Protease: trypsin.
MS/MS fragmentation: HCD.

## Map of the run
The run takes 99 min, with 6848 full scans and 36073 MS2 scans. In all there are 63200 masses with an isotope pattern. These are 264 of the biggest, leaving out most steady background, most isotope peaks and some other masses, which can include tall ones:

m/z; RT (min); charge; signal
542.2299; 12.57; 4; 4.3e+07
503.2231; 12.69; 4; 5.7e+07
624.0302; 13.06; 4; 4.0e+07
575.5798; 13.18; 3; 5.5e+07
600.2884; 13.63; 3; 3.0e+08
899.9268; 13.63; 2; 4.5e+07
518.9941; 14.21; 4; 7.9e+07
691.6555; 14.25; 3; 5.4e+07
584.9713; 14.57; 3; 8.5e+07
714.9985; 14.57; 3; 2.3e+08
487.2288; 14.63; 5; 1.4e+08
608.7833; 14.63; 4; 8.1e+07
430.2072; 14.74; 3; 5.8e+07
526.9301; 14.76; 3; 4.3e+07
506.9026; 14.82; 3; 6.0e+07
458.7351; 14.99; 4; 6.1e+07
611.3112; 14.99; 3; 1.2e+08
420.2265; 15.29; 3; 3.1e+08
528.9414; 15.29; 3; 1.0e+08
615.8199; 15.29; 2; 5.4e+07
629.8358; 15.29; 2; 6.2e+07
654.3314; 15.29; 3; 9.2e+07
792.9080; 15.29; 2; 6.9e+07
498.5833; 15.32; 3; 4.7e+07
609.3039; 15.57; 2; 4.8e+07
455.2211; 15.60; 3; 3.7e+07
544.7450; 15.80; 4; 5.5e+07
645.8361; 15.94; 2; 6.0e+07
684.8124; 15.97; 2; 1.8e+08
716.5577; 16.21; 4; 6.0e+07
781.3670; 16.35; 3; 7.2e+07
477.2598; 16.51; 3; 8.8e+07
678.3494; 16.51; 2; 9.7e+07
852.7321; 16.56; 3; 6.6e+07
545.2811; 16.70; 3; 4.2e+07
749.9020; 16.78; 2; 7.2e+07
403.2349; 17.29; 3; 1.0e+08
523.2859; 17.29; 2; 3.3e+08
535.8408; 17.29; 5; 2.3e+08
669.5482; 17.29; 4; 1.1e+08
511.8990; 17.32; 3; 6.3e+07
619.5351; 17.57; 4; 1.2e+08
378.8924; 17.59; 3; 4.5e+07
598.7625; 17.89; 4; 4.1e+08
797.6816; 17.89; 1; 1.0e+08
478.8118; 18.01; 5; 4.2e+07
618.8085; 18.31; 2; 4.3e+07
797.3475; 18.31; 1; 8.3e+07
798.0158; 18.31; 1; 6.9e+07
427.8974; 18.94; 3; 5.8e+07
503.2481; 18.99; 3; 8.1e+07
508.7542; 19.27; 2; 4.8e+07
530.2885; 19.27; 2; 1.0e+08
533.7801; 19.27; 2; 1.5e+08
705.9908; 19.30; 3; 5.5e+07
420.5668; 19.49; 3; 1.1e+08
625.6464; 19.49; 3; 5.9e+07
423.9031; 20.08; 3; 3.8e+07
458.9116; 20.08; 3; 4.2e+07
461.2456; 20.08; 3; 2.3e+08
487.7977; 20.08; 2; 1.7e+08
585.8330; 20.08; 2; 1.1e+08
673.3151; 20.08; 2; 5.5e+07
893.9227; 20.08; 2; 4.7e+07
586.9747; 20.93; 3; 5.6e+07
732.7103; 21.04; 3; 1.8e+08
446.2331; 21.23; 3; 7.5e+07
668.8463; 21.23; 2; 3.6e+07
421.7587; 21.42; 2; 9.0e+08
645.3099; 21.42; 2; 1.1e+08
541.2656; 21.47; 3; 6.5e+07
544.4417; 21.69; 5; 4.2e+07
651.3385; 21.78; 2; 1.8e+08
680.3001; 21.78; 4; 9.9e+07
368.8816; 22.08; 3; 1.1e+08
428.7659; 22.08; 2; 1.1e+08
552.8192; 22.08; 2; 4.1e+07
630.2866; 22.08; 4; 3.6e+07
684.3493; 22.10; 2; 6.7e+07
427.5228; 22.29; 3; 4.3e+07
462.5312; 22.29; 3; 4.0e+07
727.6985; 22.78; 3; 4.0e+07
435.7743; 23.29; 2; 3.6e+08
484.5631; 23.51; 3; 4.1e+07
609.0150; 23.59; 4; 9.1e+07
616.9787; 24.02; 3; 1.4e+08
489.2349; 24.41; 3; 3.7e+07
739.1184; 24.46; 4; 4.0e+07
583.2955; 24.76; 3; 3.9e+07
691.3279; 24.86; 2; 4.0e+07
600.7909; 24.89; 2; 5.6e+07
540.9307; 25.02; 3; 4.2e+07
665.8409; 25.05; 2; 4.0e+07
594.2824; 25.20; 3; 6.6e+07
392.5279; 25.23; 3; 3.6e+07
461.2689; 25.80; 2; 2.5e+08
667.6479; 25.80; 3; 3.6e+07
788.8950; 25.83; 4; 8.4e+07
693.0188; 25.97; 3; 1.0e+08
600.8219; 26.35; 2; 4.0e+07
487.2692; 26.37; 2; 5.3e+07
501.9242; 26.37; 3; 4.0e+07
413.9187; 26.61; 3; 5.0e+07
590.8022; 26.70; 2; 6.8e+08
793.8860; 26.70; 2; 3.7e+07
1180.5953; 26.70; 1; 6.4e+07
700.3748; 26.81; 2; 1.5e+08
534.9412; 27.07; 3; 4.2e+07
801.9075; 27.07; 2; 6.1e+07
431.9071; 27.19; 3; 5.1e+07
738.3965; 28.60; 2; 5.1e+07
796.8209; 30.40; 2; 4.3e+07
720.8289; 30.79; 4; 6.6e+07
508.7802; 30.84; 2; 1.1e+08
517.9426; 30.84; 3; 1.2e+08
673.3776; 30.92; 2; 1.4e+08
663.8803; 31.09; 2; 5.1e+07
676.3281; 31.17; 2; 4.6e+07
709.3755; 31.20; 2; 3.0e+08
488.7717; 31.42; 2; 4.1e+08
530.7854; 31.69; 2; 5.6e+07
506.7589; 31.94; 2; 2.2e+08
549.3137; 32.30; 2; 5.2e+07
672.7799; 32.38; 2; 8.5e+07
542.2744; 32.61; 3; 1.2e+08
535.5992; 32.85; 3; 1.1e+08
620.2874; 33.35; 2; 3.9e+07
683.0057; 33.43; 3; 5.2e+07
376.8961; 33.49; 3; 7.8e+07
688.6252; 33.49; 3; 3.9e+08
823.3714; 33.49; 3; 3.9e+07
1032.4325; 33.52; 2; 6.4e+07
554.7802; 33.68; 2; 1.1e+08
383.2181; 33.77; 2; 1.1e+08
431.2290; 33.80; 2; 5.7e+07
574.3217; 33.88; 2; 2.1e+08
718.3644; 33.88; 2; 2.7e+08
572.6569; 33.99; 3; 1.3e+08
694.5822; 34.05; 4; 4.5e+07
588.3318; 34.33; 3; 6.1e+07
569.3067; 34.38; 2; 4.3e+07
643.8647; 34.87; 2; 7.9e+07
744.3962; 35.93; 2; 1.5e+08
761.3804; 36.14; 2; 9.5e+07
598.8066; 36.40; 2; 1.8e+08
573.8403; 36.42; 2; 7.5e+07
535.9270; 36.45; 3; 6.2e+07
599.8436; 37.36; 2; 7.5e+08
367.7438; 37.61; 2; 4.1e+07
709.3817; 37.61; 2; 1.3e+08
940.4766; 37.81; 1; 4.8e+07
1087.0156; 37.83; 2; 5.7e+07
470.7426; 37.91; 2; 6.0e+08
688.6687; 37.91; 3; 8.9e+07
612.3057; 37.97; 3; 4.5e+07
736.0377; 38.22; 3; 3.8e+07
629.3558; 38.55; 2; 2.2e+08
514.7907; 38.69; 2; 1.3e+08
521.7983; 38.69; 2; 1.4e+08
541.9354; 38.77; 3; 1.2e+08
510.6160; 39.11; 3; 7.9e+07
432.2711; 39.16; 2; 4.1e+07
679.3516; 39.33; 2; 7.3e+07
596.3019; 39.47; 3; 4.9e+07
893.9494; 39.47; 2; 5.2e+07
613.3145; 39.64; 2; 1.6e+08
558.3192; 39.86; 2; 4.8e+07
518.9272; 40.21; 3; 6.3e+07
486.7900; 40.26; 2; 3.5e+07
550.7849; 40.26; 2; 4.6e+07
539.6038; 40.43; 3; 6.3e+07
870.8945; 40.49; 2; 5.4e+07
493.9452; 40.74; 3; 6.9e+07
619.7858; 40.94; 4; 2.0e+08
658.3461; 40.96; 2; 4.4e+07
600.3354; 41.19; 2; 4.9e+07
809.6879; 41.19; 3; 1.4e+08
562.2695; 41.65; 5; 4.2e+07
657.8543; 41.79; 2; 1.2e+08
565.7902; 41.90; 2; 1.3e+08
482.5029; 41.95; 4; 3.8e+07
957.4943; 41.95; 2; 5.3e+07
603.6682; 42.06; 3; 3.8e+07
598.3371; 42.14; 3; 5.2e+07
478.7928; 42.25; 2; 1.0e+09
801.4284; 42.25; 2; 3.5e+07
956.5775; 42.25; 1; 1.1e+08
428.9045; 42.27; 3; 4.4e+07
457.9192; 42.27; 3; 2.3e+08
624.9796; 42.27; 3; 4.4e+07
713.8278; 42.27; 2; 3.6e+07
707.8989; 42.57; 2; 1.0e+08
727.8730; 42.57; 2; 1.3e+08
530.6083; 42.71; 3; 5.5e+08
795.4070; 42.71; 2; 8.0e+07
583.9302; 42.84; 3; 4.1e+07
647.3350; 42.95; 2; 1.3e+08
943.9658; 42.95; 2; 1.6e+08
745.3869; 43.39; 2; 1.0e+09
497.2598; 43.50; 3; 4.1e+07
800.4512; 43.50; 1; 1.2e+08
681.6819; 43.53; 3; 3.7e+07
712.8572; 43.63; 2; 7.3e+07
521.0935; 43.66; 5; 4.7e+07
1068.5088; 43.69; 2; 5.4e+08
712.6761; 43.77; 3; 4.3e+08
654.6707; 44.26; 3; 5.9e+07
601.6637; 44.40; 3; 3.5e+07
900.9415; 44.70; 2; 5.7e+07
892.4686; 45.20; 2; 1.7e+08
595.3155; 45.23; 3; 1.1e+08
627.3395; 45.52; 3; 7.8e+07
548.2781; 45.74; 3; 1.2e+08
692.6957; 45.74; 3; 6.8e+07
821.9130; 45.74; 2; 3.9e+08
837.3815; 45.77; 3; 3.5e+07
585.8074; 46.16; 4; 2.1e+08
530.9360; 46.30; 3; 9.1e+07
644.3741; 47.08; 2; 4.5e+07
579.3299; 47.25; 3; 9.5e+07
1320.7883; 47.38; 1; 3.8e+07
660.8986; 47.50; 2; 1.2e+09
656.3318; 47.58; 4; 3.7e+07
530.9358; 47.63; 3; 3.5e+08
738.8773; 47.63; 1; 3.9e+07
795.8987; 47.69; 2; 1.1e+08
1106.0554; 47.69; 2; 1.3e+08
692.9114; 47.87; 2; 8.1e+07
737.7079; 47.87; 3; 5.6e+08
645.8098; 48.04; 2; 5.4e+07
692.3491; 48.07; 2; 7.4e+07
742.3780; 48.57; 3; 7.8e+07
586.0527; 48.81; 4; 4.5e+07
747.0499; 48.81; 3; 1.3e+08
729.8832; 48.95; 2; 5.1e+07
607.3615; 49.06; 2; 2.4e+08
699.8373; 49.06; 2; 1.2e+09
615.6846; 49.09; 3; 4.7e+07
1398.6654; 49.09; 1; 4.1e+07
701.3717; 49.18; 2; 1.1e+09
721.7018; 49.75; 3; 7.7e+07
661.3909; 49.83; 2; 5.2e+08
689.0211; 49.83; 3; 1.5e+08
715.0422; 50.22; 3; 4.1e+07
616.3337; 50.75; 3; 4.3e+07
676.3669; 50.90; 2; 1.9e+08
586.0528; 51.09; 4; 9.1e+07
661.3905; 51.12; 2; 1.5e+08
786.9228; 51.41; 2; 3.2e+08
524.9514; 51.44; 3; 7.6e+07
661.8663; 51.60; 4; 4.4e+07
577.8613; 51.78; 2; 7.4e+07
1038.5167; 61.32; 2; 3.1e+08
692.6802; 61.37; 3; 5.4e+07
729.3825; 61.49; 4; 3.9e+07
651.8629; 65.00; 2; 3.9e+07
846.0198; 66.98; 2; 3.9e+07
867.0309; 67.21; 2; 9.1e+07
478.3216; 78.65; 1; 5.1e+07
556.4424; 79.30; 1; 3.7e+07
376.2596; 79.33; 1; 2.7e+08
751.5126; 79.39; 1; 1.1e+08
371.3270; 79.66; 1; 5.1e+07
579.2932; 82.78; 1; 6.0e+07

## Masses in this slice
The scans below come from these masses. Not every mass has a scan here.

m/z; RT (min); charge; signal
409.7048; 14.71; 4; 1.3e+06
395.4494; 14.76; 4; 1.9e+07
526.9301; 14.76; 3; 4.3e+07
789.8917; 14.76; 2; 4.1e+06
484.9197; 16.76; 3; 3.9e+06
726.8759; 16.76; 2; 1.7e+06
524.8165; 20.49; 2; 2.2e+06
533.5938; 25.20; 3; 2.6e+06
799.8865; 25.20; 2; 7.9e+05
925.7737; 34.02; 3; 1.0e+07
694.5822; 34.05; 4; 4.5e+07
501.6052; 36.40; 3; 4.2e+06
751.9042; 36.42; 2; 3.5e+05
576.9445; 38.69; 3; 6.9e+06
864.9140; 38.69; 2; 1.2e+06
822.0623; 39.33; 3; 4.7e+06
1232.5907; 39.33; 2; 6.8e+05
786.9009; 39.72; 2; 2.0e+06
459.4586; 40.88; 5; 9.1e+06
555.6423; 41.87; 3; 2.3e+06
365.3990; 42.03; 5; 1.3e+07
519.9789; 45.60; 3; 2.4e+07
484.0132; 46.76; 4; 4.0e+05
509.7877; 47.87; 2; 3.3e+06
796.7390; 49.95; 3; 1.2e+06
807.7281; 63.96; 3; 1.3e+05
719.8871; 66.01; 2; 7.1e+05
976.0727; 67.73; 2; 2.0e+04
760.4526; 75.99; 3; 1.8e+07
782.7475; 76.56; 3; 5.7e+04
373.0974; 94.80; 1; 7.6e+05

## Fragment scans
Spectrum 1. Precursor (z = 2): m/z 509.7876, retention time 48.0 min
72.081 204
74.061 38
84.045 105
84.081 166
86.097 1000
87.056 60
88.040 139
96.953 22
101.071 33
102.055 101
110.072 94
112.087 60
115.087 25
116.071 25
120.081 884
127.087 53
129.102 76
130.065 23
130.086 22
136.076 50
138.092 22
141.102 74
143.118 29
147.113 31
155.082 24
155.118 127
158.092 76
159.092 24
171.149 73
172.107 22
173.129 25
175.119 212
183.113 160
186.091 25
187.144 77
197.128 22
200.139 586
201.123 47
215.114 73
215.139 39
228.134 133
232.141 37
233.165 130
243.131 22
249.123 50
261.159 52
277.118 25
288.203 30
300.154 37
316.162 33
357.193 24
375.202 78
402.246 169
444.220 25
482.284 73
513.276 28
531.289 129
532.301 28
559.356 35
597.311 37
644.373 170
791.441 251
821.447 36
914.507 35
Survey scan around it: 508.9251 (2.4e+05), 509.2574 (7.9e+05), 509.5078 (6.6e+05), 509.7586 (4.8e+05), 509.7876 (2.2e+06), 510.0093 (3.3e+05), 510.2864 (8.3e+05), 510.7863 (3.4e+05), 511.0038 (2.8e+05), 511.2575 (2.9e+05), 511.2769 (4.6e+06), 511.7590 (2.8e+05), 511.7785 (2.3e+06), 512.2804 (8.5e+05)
Fragment annotation: 84.045 imm(E-18), 86.097 imm(L/I), 87.056 a_1, 102.055 imm(E), 112.087 imm(R-17), 120.081 imm(F), 158.092 y_1-17, 175.119 y_1, 200.139 a_2, 215.114 y_2-17, 228.134 b_2, 232.141 y_2, 233.165 internal LF-28, 261.159 internal LF, 300.154 internal LEG, 357.193 b_3-18, 375.202 b_3, 402.246 y_4, 513.276 y_5-18, 531.289 y_5, 644.373 y_6, 791.441 y_7
Rank 1: NLFLEGLGR 0.99

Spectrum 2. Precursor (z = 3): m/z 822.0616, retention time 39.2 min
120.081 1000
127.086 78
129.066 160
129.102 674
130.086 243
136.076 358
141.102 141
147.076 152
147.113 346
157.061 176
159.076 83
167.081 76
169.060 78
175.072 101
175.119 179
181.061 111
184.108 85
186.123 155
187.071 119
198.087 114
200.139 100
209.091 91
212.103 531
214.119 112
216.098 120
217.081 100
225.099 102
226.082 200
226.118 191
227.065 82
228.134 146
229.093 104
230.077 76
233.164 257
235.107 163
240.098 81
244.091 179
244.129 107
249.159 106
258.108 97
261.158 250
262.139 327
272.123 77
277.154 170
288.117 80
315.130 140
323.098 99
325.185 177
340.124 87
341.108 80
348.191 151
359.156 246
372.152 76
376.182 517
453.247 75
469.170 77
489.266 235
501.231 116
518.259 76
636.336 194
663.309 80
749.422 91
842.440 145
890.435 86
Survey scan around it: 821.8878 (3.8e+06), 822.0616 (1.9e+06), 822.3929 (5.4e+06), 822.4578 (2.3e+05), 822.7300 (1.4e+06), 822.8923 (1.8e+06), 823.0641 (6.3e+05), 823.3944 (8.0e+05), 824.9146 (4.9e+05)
Fragment annotation: 120.081 imm(F), 129.102 y_1-18, 130.086 y_1-17, 136.076 imm(Y), 147.113 y_1, 226.082 internal EGG-18, 244.091 internal EGG, 244.129 y_2-17, 261.158 y_2, 272.123 internal VGD, 315.130 internal QDA, 325.185 internal PNI, 372.152 internal QEN, 453.247 internal PNIQ, 501.231 y_4-17, 518.259 y_4, 663.309 b_6, 842.440 y_7, 890.435 b_8
Rank 1: KYGQDAINVGDEGGFAPNIQENK 0.90

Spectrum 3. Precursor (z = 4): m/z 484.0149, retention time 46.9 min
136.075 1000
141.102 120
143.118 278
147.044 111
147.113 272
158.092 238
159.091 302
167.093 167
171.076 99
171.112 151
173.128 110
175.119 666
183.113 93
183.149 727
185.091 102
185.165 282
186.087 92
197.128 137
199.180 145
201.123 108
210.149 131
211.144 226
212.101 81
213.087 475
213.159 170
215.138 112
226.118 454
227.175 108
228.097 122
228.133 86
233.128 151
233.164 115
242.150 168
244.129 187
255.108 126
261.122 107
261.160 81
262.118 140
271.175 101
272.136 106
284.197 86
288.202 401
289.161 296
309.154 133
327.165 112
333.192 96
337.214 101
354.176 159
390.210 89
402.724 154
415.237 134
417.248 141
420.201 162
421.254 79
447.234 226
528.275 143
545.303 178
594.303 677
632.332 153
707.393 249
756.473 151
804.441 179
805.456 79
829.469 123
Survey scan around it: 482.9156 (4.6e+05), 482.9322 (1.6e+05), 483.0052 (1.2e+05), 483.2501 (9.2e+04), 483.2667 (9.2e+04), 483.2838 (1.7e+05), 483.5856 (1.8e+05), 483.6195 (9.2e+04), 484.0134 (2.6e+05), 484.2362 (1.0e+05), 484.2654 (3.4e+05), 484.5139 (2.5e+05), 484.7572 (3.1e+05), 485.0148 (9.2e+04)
Fragment annotation: 143.118 a_1, 158.092 y_1-17, 171.112 b_1, 175.119 y_1, 271.175 y_2-17, 284.197 b_2, 288.202 y_2, 390.210 y_6(2+), 415.237 b_7(2+), 417.248 y_3, 421.254 b_3, 528.275 y_4-17, 545.303 y_4, 632.332 y_5, 829.469 b_7
Rank 1: [Carbamidomethyl]-ILHHTIGLPDFSQELR 0.80; alternatively ILH[Carbamidomethyl]HTIGLPDFSQELR 0.05

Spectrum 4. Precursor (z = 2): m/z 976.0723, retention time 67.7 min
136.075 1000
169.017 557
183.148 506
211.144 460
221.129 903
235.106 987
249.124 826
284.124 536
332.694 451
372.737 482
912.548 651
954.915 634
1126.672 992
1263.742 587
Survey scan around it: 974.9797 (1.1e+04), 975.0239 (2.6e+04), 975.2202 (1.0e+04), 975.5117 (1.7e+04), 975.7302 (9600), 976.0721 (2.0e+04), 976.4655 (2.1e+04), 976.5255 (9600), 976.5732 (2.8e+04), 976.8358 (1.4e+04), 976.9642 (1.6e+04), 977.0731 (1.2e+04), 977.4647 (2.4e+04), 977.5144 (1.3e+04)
Fragment annotation: 183.148 internal IP-28, 211.144 internal IP, 221.129 a_2, 249.124 b_2, 912.548 y_8, 1126.672 y_10, 1263.742 y_11
Rank 1: TFVNILHTIPLIVVESR 0.90

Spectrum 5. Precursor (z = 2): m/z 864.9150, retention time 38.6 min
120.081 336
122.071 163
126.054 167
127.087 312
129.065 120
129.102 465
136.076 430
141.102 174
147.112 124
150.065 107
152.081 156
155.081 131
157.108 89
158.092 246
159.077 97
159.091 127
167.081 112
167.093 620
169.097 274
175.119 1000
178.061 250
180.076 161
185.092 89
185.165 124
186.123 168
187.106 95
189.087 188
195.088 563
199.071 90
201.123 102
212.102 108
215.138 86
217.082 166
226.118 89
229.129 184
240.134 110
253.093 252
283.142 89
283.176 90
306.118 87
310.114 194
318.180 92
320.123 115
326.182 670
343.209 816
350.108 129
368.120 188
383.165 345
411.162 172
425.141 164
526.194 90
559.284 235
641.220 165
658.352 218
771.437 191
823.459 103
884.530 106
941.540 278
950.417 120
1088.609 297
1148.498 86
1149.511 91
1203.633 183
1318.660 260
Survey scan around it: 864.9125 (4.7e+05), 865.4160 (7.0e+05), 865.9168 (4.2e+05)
Fragment annotation: 120.081 imm(F), 141.102 internal PA-28, 157.108 y_1-18, 158.092 y_1-17, 167.093 internal GH-28, 169.097 internal PA, 175.119 y_1, 187.106 internal VS, 189.087 a_2, 195.088 internal GH, 199.071 b_2-18, 217.082 b_2, 229.129 y_2-17, 253.093 internal HD, 310.114 internal GHD, 318.180 internal FGL, 320.123 internal DFG, 326.182 y_3-17, 343.209 y_3, 368.120 internal HDD, 383.165 a_4, 411.162 b_4, 425.141 internal GHDD, 526.194 b_5, 559.284 y_5, 641.220 b_6, 658.352 y_6, 771.437 y_7, 941.540 y_9, 1088.609 y_10, 1203.633 y_11, 1318.660 y_12
Rank 1: SEGHDDFGLLVSEPAR 0.99

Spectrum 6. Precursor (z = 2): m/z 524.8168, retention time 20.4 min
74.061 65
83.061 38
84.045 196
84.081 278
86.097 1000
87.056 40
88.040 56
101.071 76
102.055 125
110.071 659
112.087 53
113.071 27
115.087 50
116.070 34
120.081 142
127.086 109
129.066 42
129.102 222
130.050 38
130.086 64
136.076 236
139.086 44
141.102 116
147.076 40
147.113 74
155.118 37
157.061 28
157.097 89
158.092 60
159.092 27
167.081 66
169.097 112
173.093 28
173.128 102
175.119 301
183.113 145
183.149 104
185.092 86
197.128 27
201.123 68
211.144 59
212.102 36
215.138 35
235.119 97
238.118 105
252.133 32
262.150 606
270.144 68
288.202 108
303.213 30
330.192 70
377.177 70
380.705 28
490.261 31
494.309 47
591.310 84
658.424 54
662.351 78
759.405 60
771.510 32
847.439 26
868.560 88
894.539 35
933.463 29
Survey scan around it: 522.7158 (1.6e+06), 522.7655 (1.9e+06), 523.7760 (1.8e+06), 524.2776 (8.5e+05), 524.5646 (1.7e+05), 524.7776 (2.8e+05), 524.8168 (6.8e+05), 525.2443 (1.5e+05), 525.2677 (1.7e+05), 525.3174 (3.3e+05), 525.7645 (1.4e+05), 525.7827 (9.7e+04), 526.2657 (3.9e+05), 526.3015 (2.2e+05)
Fragment annotation: no assignments
Rank 1: no reliable match

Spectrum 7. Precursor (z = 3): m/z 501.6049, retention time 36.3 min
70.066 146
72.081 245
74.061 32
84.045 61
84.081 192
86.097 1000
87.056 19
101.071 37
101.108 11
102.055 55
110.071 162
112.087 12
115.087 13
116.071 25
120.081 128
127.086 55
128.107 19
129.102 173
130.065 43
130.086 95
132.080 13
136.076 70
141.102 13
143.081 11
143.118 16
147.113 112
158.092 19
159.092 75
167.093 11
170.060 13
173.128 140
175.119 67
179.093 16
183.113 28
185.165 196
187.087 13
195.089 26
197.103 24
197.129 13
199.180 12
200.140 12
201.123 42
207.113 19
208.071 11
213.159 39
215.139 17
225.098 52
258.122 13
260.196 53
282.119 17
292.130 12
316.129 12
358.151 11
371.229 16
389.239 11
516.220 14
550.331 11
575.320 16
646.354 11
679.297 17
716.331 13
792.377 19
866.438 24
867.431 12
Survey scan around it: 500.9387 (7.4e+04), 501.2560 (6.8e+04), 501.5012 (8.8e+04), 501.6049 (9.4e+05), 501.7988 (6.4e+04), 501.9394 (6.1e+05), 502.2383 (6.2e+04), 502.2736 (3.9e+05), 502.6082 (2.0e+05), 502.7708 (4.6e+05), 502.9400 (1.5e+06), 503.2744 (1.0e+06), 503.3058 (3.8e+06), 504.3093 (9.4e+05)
Fragment annotation: 72.081 imm(V), 74.061 y_1(2+), 84.045 imm(E-18), 84.081 imm(K-17), 86.097 imm(L/I), 101.108 imm(K), 102.055 imm(E), 110.071 imm(H), 129.102 y_1-18, 130.086 y_1-17, 136.076 imm(Y), 147.113 y_1, 159.092 imm(W), 167.093 internal HG-28, 173.128 internal VT-28, 183.113 internal VT-18, 185.165 a_2, 195.089 internal HG, 197.103 internal SH-28, 201.123 internal VT, 213.159 b_2, 225.098 internal SH, 258.122 internal AW, 260.196 y_2, 282.119 internal SHG, 292.130 internal GYA, 316.129 internal WE, 358.151 internal HGY, 371.229 y_3-18, 389.239 y_3, 575.320 y_4, 646.354 y_5, 866.438 y_7
Rank 1: IVTVSHGYAWELK 0.85; alternatively IVTVSHGYAWEIK 0.05

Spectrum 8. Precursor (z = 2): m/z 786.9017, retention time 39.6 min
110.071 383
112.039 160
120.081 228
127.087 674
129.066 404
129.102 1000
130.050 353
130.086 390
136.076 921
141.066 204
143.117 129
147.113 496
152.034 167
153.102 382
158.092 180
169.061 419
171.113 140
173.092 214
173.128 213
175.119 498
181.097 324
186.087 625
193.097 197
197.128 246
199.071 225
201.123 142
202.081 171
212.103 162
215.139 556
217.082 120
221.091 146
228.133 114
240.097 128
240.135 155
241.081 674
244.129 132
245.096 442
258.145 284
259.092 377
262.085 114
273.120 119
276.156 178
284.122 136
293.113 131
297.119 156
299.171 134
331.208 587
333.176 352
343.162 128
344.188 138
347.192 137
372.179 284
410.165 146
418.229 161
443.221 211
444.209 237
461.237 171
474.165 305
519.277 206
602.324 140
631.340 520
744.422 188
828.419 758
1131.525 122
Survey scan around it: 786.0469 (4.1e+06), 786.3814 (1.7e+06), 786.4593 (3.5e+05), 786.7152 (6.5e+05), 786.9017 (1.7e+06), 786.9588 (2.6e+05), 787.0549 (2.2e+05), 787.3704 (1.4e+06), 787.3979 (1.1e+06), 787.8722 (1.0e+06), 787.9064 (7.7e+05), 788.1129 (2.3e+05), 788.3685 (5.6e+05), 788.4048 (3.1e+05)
Fragment annotation: 129.102 y_1-18, 130.086 y_1-17, 147.113 y_1, 215.139 a_2, 258.145 y_2-18, 276.156 y_2, 333.176 y_3, 443.221 y_4-18, 444.209 y_4-17, 461.237 y_4, 631.340 y_6, 744.422 y_7
Rank 1: EIPM[Oxidation]NDLIGLQGEK 0.90

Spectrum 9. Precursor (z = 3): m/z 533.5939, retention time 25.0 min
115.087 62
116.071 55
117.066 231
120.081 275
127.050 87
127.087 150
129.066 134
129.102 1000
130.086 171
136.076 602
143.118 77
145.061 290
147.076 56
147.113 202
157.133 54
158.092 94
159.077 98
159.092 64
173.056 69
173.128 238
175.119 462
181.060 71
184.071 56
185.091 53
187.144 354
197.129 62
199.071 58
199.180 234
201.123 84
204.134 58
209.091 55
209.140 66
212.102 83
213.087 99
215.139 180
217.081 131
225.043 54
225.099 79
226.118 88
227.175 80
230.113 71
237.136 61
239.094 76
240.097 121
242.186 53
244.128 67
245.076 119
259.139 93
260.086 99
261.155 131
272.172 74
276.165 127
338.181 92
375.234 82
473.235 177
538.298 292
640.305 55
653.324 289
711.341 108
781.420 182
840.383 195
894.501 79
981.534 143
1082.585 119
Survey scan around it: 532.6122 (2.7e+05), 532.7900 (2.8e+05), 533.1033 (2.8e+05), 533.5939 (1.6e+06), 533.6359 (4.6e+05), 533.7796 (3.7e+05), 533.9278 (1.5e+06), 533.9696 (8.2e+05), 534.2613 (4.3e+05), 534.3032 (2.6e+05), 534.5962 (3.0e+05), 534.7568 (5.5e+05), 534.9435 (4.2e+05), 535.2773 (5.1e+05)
Fragment annotation: 117.066 a_2, 127.050 b_2-18, 136.076 imm(Y), 145.061 b_2, 158.092 y_1-17, 175.119 y_1, 259.139 y_2-17, 260.086 b_3, 276.165 y_2, 375.234 y_3, 538.298 y_4, 653.324 y_5, 781.420 y_6, 894.501 y_7, 981.534 y_8, 1082.585 y_9
Rank 1: SGDEQTSLKDYVTR 0.99

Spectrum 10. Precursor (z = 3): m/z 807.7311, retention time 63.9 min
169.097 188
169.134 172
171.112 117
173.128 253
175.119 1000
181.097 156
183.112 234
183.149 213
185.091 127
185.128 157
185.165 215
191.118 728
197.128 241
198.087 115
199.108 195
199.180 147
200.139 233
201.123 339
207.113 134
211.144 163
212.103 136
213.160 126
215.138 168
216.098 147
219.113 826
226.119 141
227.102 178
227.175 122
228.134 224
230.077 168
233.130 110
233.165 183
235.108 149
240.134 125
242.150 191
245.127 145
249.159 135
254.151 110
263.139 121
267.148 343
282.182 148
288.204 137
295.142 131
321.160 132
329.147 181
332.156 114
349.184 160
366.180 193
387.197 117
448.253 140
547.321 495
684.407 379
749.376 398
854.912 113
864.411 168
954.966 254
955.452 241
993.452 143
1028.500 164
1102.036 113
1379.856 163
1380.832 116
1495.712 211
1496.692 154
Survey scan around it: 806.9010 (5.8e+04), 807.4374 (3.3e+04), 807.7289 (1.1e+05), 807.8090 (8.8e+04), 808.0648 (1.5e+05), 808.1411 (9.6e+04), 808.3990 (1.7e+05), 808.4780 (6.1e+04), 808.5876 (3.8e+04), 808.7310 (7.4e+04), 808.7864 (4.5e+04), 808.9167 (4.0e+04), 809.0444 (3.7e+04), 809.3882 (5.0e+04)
Fragment annotation: 175.119 y_1, 191.118 a_2, 219.113 b_2, 245.127 y_2-17, 332.156 y_3-17, 349.184 y_3, 366.180 b_3, 448.253 y_4, 547.321 y_5, 749.376 y_7, 854.912 y_15(2+), 864.411 y_8, 954.966 y_17(2+), 993.452 y_9, 1028.500 y_18(2+), 1102.036 y_19(2+), 1495.712 y_13
Rank 1: FAFFSLGRPEYLEDSDVVSSR 0.99

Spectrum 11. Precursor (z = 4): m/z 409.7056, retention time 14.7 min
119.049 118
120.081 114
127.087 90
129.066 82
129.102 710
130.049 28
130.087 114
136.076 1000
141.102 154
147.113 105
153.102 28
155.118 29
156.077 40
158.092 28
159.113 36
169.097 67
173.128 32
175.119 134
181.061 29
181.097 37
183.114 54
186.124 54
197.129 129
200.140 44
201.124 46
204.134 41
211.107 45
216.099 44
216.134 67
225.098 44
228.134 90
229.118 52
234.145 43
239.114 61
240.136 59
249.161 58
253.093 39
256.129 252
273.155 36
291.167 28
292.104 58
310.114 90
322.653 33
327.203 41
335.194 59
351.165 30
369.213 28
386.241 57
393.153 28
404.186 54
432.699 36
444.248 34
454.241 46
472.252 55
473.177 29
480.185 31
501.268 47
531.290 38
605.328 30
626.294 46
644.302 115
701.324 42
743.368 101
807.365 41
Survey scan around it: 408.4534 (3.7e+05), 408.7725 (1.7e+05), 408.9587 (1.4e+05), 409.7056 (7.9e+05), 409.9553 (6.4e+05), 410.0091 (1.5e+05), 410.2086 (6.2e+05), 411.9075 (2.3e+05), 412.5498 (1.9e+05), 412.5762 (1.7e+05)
Fragment annotation: 129.102 y_1-18, 130.087 y_1-17, 136.076 imm(Y), 147.113 y_1, 201.124 internal LD-28, 216.099 internal SQ, 216.134 y_2-18, 225.098 internal DH-28, 229.118 internal LD, 234.145 y_2, 239.114 internal HT, 253.093 internal DH, 256.129 b_2-17, 273.155 b_2, 310.114 internal GDH, 322.653 y_6(2+), 335.194 y_3, 369.213 b_3-17, 386.241 b_3, 404.186 y_7(2+), 454.241 y_4-18, 472.252 y_4, 473.177 internal YGDH, 501.268 b_4, 626.294 y_6-18, 644.302 y_6, 807.365 y_7
Rank 1: SK[Carbamidomethyl]LDSQIYGDHTSK 0.40; alternatively [Carbamidomethyl]-SKLDSQIYGDHTSK 0.35

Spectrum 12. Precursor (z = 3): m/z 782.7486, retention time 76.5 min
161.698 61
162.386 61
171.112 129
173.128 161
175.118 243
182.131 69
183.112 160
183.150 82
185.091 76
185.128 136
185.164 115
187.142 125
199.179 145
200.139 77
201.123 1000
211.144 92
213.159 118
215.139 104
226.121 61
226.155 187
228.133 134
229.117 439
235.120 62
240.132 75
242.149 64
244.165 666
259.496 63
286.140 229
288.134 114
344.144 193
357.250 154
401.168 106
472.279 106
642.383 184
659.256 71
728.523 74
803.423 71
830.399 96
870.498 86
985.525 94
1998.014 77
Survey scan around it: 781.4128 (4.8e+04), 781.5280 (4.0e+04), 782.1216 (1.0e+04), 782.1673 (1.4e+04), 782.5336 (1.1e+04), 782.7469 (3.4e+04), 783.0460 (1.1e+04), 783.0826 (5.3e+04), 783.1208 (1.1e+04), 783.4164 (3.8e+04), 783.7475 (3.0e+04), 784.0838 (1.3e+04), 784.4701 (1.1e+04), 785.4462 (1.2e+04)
Fragment annotation: 171.112 internal IG, 183.150 internal LP-28, 201.123 a_2, 211.144 internal LP, 226.155 y_2-18, 228.133 y_4-17(2+), 229.117 b_2, 244.165 y_2, 286.140 b_3, 344.144 internal LDD, 357.250 y_3, 401.168 internal DDIG, 472.279 y_4, 642.383 y_6, 830.399 b_8, 870.498 y_8, 985.525 y_9
Rank 1: DIGTGC[Carbamidomethyl]LLFASLLDDIGIDLPK 0.90

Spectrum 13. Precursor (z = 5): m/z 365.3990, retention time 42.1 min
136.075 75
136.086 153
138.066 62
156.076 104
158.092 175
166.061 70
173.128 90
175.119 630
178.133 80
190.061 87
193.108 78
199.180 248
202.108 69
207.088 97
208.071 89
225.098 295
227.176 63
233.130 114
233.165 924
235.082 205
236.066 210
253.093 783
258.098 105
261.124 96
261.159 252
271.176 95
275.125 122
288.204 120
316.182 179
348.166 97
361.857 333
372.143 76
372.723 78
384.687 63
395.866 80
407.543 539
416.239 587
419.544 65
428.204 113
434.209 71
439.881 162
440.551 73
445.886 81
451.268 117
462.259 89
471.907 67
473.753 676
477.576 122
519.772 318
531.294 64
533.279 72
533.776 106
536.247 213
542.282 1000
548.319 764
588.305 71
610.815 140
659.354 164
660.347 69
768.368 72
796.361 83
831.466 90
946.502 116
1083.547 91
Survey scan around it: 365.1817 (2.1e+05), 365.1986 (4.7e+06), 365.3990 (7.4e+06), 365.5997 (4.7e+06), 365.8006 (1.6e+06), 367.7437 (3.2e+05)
Fragment annotation: 136.075 imm(Y), 158.092 y_1-17, 175.119 y_1, 233.165 a_2, 261.159 b_2, 271.176 y_2-17, 288.204 y_2, 445.886 y_11(3+), 451.268 y_3, 531.294 y_4-17, 548.319 y_4
Rank 1: LFLLGHHDPIMPYLR at M+1 0.80

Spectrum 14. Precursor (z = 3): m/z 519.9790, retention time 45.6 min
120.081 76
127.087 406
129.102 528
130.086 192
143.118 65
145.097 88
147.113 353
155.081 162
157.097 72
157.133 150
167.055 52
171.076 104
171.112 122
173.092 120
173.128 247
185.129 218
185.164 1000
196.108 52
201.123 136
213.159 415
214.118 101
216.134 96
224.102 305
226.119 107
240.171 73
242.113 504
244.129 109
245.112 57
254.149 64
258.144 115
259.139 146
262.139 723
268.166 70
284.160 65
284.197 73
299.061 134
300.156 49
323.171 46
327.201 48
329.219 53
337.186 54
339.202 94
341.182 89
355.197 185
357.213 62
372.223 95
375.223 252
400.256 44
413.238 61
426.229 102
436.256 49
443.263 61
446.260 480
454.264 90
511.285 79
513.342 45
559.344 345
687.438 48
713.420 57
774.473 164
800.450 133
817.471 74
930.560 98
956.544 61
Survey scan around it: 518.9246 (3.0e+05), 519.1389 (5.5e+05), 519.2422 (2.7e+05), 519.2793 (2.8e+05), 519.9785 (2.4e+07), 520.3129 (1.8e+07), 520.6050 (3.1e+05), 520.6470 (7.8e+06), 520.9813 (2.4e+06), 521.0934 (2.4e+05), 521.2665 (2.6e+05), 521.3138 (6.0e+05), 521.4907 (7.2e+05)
Fragment annotation: 129.102 y_1-18, 130.086 y_1-17, 143.118 internal VA-28, 145.097 internal AT-28, 147.113 y_1, 155.081 internal AT-18, 157.097 internal GV, 157.133 internal IA-28, 171.112 internal VA, 173.092 internal AT, 173.128 internal SL-28, 185.129 internal IA, 185.164 a_2, 201.123 internal SL, 213.159 b_2, 244.129 y_2-18, 245.112 y_2-17, 258.144 internal SLG, 259.139 internal SK[Carbamyl], 262.139 y_2, 284.197 b_3, 300.156 internal AID, 357.213 y_3-18, 372.223 internal SK[Carbamyl]I, 375.223 y_3, 413.238 internal IAID, 443.263 internal SK[Carbamyl]IA, 446.260 y_4, 454.264 b_5-18, 559.344 y_5, 713.420 y_6-17, 800.450 y_7-17, 817.471 y_7, 956.544 y_9-17
Rank 1: IVATSLGVSK[Carbamyl]IAIDK 0.70; alternatively [Carbamyl]-IVATSLGVSKIAIDK 0.10

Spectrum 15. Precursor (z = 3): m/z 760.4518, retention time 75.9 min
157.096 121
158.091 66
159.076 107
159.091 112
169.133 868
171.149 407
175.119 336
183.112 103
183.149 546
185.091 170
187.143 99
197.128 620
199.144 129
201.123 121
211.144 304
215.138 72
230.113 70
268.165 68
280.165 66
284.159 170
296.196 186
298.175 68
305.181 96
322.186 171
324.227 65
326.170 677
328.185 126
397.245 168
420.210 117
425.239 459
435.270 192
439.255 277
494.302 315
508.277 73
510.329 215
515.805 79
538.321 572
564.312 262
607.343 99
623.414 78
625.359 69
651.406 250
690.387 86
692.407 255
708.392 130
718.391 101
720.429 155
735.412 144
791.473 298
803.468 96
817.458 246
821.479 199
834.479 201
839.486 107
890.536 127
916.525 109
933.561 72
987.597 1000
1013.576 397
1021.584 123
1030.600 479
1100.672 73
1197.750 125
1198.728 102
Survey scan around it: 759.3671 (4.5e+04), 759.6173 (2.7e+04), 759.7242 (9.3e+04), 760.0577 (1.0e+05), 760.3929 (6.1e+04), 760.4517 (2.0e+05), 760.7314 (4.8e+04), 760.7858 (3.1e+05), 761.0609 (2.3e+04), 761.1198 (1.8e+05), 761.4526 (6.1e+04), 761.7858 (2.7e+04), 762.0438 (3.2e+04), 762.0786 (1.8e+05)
Fragment annotation: no assignments
Rank 1: unassigned

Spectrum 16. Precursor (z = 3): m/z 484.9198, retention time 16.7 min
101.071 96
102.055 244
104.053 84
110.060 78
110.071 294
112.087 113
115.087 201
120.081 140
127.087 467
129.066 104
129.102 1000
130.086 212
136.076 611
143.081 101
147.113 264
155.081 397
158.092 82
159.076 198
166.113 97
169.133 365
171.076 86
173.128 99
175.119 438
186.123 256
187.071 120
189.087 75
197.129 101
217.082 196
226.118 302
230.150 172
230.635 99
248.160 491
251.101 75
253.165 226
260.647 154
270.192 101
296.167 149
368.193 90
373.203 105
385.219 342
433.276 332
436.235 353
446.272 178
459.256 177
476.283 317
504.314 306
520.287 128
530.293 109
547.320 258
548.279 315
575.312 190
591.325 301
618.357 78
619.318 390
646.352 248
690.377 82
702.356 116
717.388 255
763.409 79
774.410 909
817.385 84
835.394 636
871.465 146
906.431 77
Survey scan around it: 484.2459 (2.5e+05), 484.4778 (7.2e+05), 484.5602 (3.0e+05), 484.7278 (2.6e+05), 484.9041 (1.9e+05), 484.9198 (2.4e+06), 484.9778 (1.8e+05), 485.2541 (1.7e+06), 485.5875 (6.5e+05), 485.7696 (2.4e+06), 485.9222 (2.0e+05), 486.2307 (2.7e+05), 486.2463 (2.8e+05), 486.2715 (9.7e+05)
Fragment annotation: 112.087 imm(R-17), 127.087 b_2-17(2+), 129.102 y_1-18, 130.086 y_1-17, 136.076 imm(Y), 147.113 y_1, 230.150 y_2-18, 248.160 y_2, 253.165 b_2-17, 270.192 b_2, 368.193 b_3-17, 385.219 b_3, 459.256 y_4-17, 476.283 y_4, 520.287 a_4, 530.293 y_5-17, 547.320 y_5, 548.279 b_4, 591.325 a_5, 618.357 y_6, 619.318 b_5, 702.356 b_6-18, 817.385 b_7-18, 835.394 b_7, 906.431 b_8
Rank 1: IRDYATDAAGK[Carbamyl]TK 0.90

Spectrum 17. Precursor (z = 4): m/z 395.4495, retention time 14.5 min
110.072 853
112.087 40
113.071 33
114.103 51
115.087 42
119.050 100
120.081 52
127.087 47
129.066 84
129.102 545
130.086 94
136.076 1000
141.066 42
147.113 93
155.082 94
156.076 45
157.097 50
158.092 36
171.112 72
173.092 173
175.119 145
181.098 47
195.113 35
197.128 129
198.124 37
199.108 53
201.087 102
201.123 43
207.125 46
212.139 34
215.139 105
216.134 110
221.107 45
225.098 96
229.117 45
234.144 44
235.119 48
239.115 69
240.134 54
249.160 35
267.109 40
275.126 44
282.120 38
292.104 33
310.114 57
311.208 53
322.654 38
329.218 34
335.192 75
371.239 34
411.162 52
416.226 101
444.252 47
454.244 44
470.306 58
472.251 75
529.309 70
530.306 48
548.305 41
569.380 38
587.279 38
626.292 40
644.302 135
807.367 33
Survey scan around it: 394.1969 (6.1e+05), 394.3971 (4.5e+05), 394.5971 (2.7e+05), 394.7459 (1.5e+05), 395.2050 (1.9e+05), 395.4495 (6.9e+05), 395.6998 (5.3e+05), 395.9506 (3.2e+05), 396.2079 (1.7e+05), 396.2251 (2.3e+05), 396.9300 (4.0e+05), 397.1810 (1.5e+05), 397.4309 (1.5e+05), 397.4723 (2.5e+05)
Fragment annotation: 110.072 imm(H), 129.102 y_1-18, 130.086 y_1-17, 136.076 imm(Y), 147.113 y_1, 198.124 b_2-18, 199.108 b_2-17, 201.123 internal LD-28, 216.134 b_2, 229.117 internal LD, 234.144 y_2, 239.115 internal HT, 310.114 internal GDH, 311.208 b_3-18, 322.654 y_6(2+), 329.218 b_3, 335.192 y_3, 411.162 internal GDHT, 444.252 b_4, 454.244 y_4-18, 472.251 y_4, 587.279 y_5, 626.292 y_6-18, 644.302 y_6, 807.367 y_7
Rank 1: SKLDSQIYGDHTSK 0.99

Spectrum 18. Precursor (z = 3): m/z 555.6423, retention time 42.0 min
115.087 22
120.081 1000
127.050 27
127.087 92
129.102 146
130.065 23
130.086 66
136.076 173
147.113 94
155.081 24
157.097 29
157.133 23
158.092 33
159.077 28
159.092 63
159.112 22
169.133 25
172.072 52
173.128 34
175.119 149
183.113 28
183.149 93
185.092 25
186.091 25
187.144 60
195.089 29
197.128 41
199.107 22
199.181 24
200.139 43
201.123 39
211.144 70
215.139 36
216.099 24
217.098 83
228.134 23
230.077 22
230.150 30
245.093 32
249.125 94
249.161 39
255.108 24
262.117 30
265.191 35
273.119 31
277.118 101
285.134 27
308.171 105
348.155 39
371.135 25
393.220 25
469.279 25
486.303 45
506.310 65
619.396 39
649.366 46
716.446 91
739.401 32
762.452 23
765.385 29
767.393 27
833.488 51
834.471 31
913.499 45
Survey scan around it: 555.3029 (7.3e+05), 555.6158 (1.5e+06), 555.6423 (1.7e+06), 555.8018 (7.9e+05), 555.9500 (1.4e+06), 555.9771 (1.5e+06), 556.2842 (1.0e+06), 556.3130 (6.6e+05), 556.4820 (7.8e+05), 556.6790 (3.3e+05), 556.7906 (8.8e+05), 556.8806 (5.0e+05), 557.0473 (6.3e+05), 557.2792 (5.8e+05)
Fragment annotation: 120.081 imm(F), 158.092 y_1-17, 175.119 y_1, 308.171 b_3, 393.220 y_3, 506.310 y_4, 619.396 y_5, 716.446 y_6, 739.401 y_13-17(2+), 765.385 b_7
Rank 1: LGHISQEPSPLIAFR 0.99
Likely interfering peptide: FEAIYPTLR [z=2] - 277.118 b_2, 348.155 b_3, 486.303 y_4, 649.366 y_5, 762.452 y_6, 833.488 y_7

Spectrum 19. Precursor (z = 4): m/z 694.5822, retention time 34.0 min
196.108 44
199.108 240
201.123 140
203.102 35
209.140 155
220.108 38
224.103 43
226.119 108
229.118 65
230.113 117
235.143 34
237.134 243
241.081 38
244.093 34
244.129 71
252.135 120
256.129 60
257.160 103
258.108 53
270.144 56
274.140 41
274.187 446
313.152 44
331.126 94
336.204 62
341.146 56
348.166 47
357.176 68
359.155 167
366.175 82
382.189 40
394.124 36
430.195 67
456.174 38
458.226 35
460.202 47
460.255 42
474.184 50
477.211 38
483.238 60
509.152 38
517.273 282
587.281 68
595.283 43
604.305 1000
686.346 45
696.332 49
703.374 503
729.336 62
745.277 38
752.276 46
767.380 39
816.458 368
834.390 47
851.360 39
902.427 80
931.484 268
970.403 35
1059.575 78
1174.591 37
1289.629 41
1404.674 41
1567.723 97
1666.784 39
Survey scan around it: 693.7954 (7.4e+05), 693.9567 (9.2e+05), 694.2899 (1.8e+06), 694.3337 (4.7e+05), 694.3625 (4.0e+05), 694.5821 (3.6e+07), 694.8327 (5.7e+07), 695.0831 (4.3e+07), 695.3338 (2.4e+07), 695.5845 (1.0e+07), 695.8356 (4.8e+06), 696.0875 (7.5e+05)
Fragment annotation: 199.108 internal PT, 201.123 internal EV-28, 203.102 internal TT, 209.140 internal VH-28, 224.103 b_3-18, 229.118 internal EV, 230.113 internal TQ, 237.134 internal VH, 244.093 internal GGE, 244.129 internal DK, 252.135 internal PTA-18, 256.129 internal TAT-18, 257.160 y_2-17, 258.108 internal QE, 270.144 internal PTA, 274.140 internal TAT, 274.187 y_2, 331.126 internal SGGE, 336.204 internal VHV, 341.146 internal TQE-18, 348.166 internal EVH-18, 357.176 internal QEV, 359.155 internal TQE, 366.175 internal EVH, 394.124 internal YDD, 458.226 internal TQEV, 460.202 internal TTQE, 460.255 y_4, 474.184 internal DDDK, 509.152 internal YDDD, 517.273 y_5, 587.281 y_6-17, 604.305 y_6, 686.346 y_7-17, 703.374 y_7, 816.458 y_8, 902.427 y_16(2+), 931.484 y_9, 1059.575 y_10, 1289.629 y_12, 1404.674 y_13, 1567.723 y_14, 1666.784 y_15
Rank 1: GSPTATTQEVHVYDDDKDLVSGGEVR 0.99

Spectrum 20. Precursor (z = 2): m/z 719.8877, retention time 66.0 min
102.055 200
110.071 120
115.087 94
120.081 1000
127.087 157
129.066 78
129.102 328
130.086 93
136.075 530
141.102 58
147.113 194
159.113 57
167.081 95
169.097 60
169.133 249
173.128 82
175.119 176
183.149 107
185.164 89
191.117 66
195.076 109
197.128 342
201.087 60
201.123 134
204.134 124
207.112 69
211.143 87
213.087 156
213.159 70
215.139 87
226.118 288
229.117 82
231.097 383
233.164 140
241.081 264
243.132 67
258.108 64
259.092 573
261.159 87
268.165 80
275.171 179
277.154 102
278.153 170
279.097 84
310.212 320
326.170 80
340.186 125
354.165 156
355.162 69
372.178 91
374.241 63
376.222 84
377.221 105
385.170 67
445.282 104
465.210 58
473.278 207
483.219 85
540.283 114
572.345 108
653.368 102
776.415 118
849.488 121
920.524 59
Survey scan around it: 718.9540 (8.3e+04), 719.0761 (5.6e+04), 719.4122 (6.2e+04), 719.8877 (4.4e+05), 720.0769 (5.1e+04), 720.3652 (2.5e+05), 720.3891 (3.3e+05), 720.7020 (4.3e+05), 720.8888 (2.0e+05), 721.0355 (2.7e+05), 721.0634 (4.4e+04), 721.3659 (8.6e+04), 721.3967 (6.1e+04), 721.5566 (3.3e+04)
Fragment annotation: 102.055 a_1, 120.081 imm(F), 129.102 y_1-18, 130.086 y_1-17, 136.075 imm(Y), 141.102 internal AP-28, 147.113 y_1, 169.097 internal AP, 169.133 internal PV-28, 185.164 internal VL-28, 197.128 internal PV, 213.159 internal VL, 215.139 internal EL-28, 231.097 a_2, 233.164 internal LF-28, 241.081 b_2-18, 243.132 internal EL, 259.092 b_2, 261.159 internal LF, 268.165 internal APV, 277.154 internal LY, 278.153 y_2, 310.212 internal PVL, 354.165 b_3-18, 372.178 b_3, 376.222 internal VLY, 377.221 y_3, 473.278 internal PVLY, 540.283 y_4, 572.345 internal PVLYV, 653.368 y_5, 849.488 y_7, 920.524 y_8
Rank 1: EELFAPVLYVMK 0.99

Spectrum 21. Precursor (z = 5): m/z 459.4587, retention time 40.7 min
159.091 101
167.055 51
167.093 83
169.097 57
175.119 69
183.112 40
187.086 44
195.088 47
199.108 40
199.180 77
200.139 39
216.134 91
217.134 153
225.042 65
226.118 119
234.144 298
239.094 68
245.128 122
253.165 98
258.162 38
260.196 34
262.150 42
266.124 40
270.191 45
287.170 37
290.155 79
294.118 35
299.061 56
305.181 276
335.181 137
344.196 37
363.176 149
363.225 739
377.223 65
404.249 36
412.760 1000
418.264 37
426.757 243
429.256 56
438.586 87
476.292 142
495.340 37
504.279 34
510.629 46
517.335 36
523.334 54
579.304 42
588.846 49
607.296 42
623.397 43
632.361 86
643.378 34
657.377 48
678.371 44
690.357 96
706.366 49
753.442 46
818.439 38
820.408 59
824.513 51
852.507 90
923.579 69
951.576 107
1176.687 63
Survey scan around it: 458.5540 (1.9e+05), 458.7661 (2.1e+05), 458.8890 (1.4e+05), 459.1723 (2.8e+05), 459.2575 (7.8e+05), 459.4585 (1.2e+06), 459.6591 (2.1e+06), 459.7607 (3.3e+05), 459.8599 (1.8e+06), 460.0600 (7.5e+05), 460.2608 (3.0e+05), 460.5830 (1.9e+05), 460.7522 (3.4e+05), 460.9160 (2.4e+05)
Fragment annotation: no assignments
Rank 1: no confident match

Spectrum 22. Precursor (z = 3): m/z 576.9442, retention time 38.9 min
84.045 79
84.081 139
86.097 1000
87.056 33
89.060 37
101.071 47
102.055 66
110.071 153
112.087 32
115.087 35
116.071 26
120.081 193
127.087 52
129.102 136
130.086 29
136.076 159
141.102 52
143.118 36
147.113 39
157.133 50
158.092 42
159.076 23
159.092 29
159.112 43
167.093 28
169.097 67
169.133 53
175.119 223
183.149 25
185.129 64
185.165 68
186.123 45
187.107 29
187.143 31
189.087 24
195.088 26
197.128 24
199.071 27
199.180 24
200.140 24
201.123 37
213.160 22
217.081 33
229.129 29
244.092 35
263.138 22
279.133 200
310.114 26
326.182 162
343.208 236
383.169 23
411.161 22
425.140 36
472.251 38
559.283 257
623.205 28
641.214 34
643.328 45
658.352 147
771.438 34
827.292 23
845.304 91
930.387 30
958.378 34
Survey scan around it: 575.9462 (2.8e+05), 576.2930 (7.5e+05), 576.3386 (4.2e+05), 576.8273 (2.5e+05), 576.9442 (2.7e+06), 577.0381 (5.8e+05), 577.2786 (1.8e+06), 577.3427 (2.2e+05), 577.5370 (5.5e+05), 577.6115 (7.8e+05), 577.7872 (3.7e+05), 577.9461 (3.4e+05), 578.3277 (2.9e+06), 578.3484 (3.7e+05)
Same neutral mass as scan 5, at another charge and at about the same time. Recurring here: scan 5's b_2, b_4, b_6, y_1, y_3, y_5, y_6 and y_7.
Fragment annotation: 84.045 imm(E-18), 86.097 imm(L/I), 102.055 imm(E), 110.071 imm(H), 112.087 imm(R-17), 120.081 imm(F), 141.102 internal PA-28, 158.092 y_1-17, 159.112 internal VS-28, 167.093 internal GH-28, 169.097 internal PA, 175.119 y_1, 185.165 internal LV-28, 187.107 internal VS, 189.087 a_2, 195.088 internal GH, 199.071 b_2-18, 213.160 internal LV, 217.081 b_2, 229.129 y_2-17, 310.114 internal GHD, 326.182 y_3-17, 343.208 y_3, 383.169 a_4, 411.161 b_4, 425.140 internal GHDD, 472.251 y_4, 559.283 y_5, 623.205 b_6-18, 641.214 b_6, 658.352 y_6, 771.438 y_7, 827.292 b_8-18, 845.304 b_8, 930.387 a_9, 958.378 b_9
Rank 1: SEGHDDFGLLVSEPAR 0.99

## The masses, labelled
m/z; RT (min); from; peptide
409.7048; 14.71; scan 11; SK[Carbamidomethyl]LDSQIYGDHTSK (only a guess)
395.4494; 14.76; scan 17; SKLDSQIYGDHTSK
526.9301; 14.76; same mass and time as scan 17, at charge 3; SKLDSQIYGDHTSK
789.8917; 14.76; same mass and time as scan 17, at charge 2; SKLDSQIYGDHTSK
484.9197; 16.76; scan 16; IRDYATDAAGK[Carbamyl]TK
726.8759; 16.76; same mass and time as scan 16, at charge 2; IRDYATDAAGK[Carbamyl]TK
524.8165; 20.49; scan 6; not assigned
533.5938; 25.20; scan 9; SGDEQTSLKDYVTR
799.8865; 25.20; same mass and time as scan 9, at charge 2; SGDEQTSLKDYVTR
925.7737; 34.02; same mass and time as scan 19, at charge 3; GSPTATTQEVHVYDDDKDLVSGGEVR
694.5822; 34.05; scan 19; GSPTATTQEVHVYDDDKDLVSGGEVR
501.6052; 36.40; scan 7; IVTVSHGYAWELK
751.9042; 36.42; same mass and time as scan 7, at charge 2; IVTVSHGYAWELK
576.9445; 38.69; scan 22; SEGHDDFGLLVSEPAR
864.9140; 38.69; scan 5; SEGHDDFGLLVSEPAR
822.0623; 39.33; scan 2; KYGQDAINVGDEGGFAPNIQENK
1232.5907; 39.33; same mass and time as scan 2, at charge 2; KYGQDAINVGDEGGFAPNIQENK
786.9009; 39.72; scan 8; EIPM[Oxidation]NDLIGLQGEK
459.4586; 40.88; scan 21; not assigned
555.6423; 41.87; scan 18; LGHISQEPSPLIAFR
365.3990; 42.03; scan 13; LFLLGHHDPIMPYLR at M+1 (uncertain)
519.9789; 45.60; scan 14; IVATSLGVSK[Carbamyl]IAIDK (uncertain)
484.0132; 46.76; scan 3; [Carbamidomethyl]-ILHHTIGLPDFSQELR (site uncertain)
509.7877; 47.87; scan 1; NLFLEGLGR
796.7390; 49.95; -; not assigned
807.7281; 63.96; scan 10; FAFFSLGRPEYLEDSDVVSSR
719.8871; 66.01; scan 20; EELFAPVLYVMK
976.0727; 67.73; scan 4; TFVNILHTIPLIVVESR
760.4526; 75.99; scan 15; not assigned
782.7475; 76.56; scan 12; DIGTGC[Carbamidomethyl]LLFASLLDDIGIDLPK
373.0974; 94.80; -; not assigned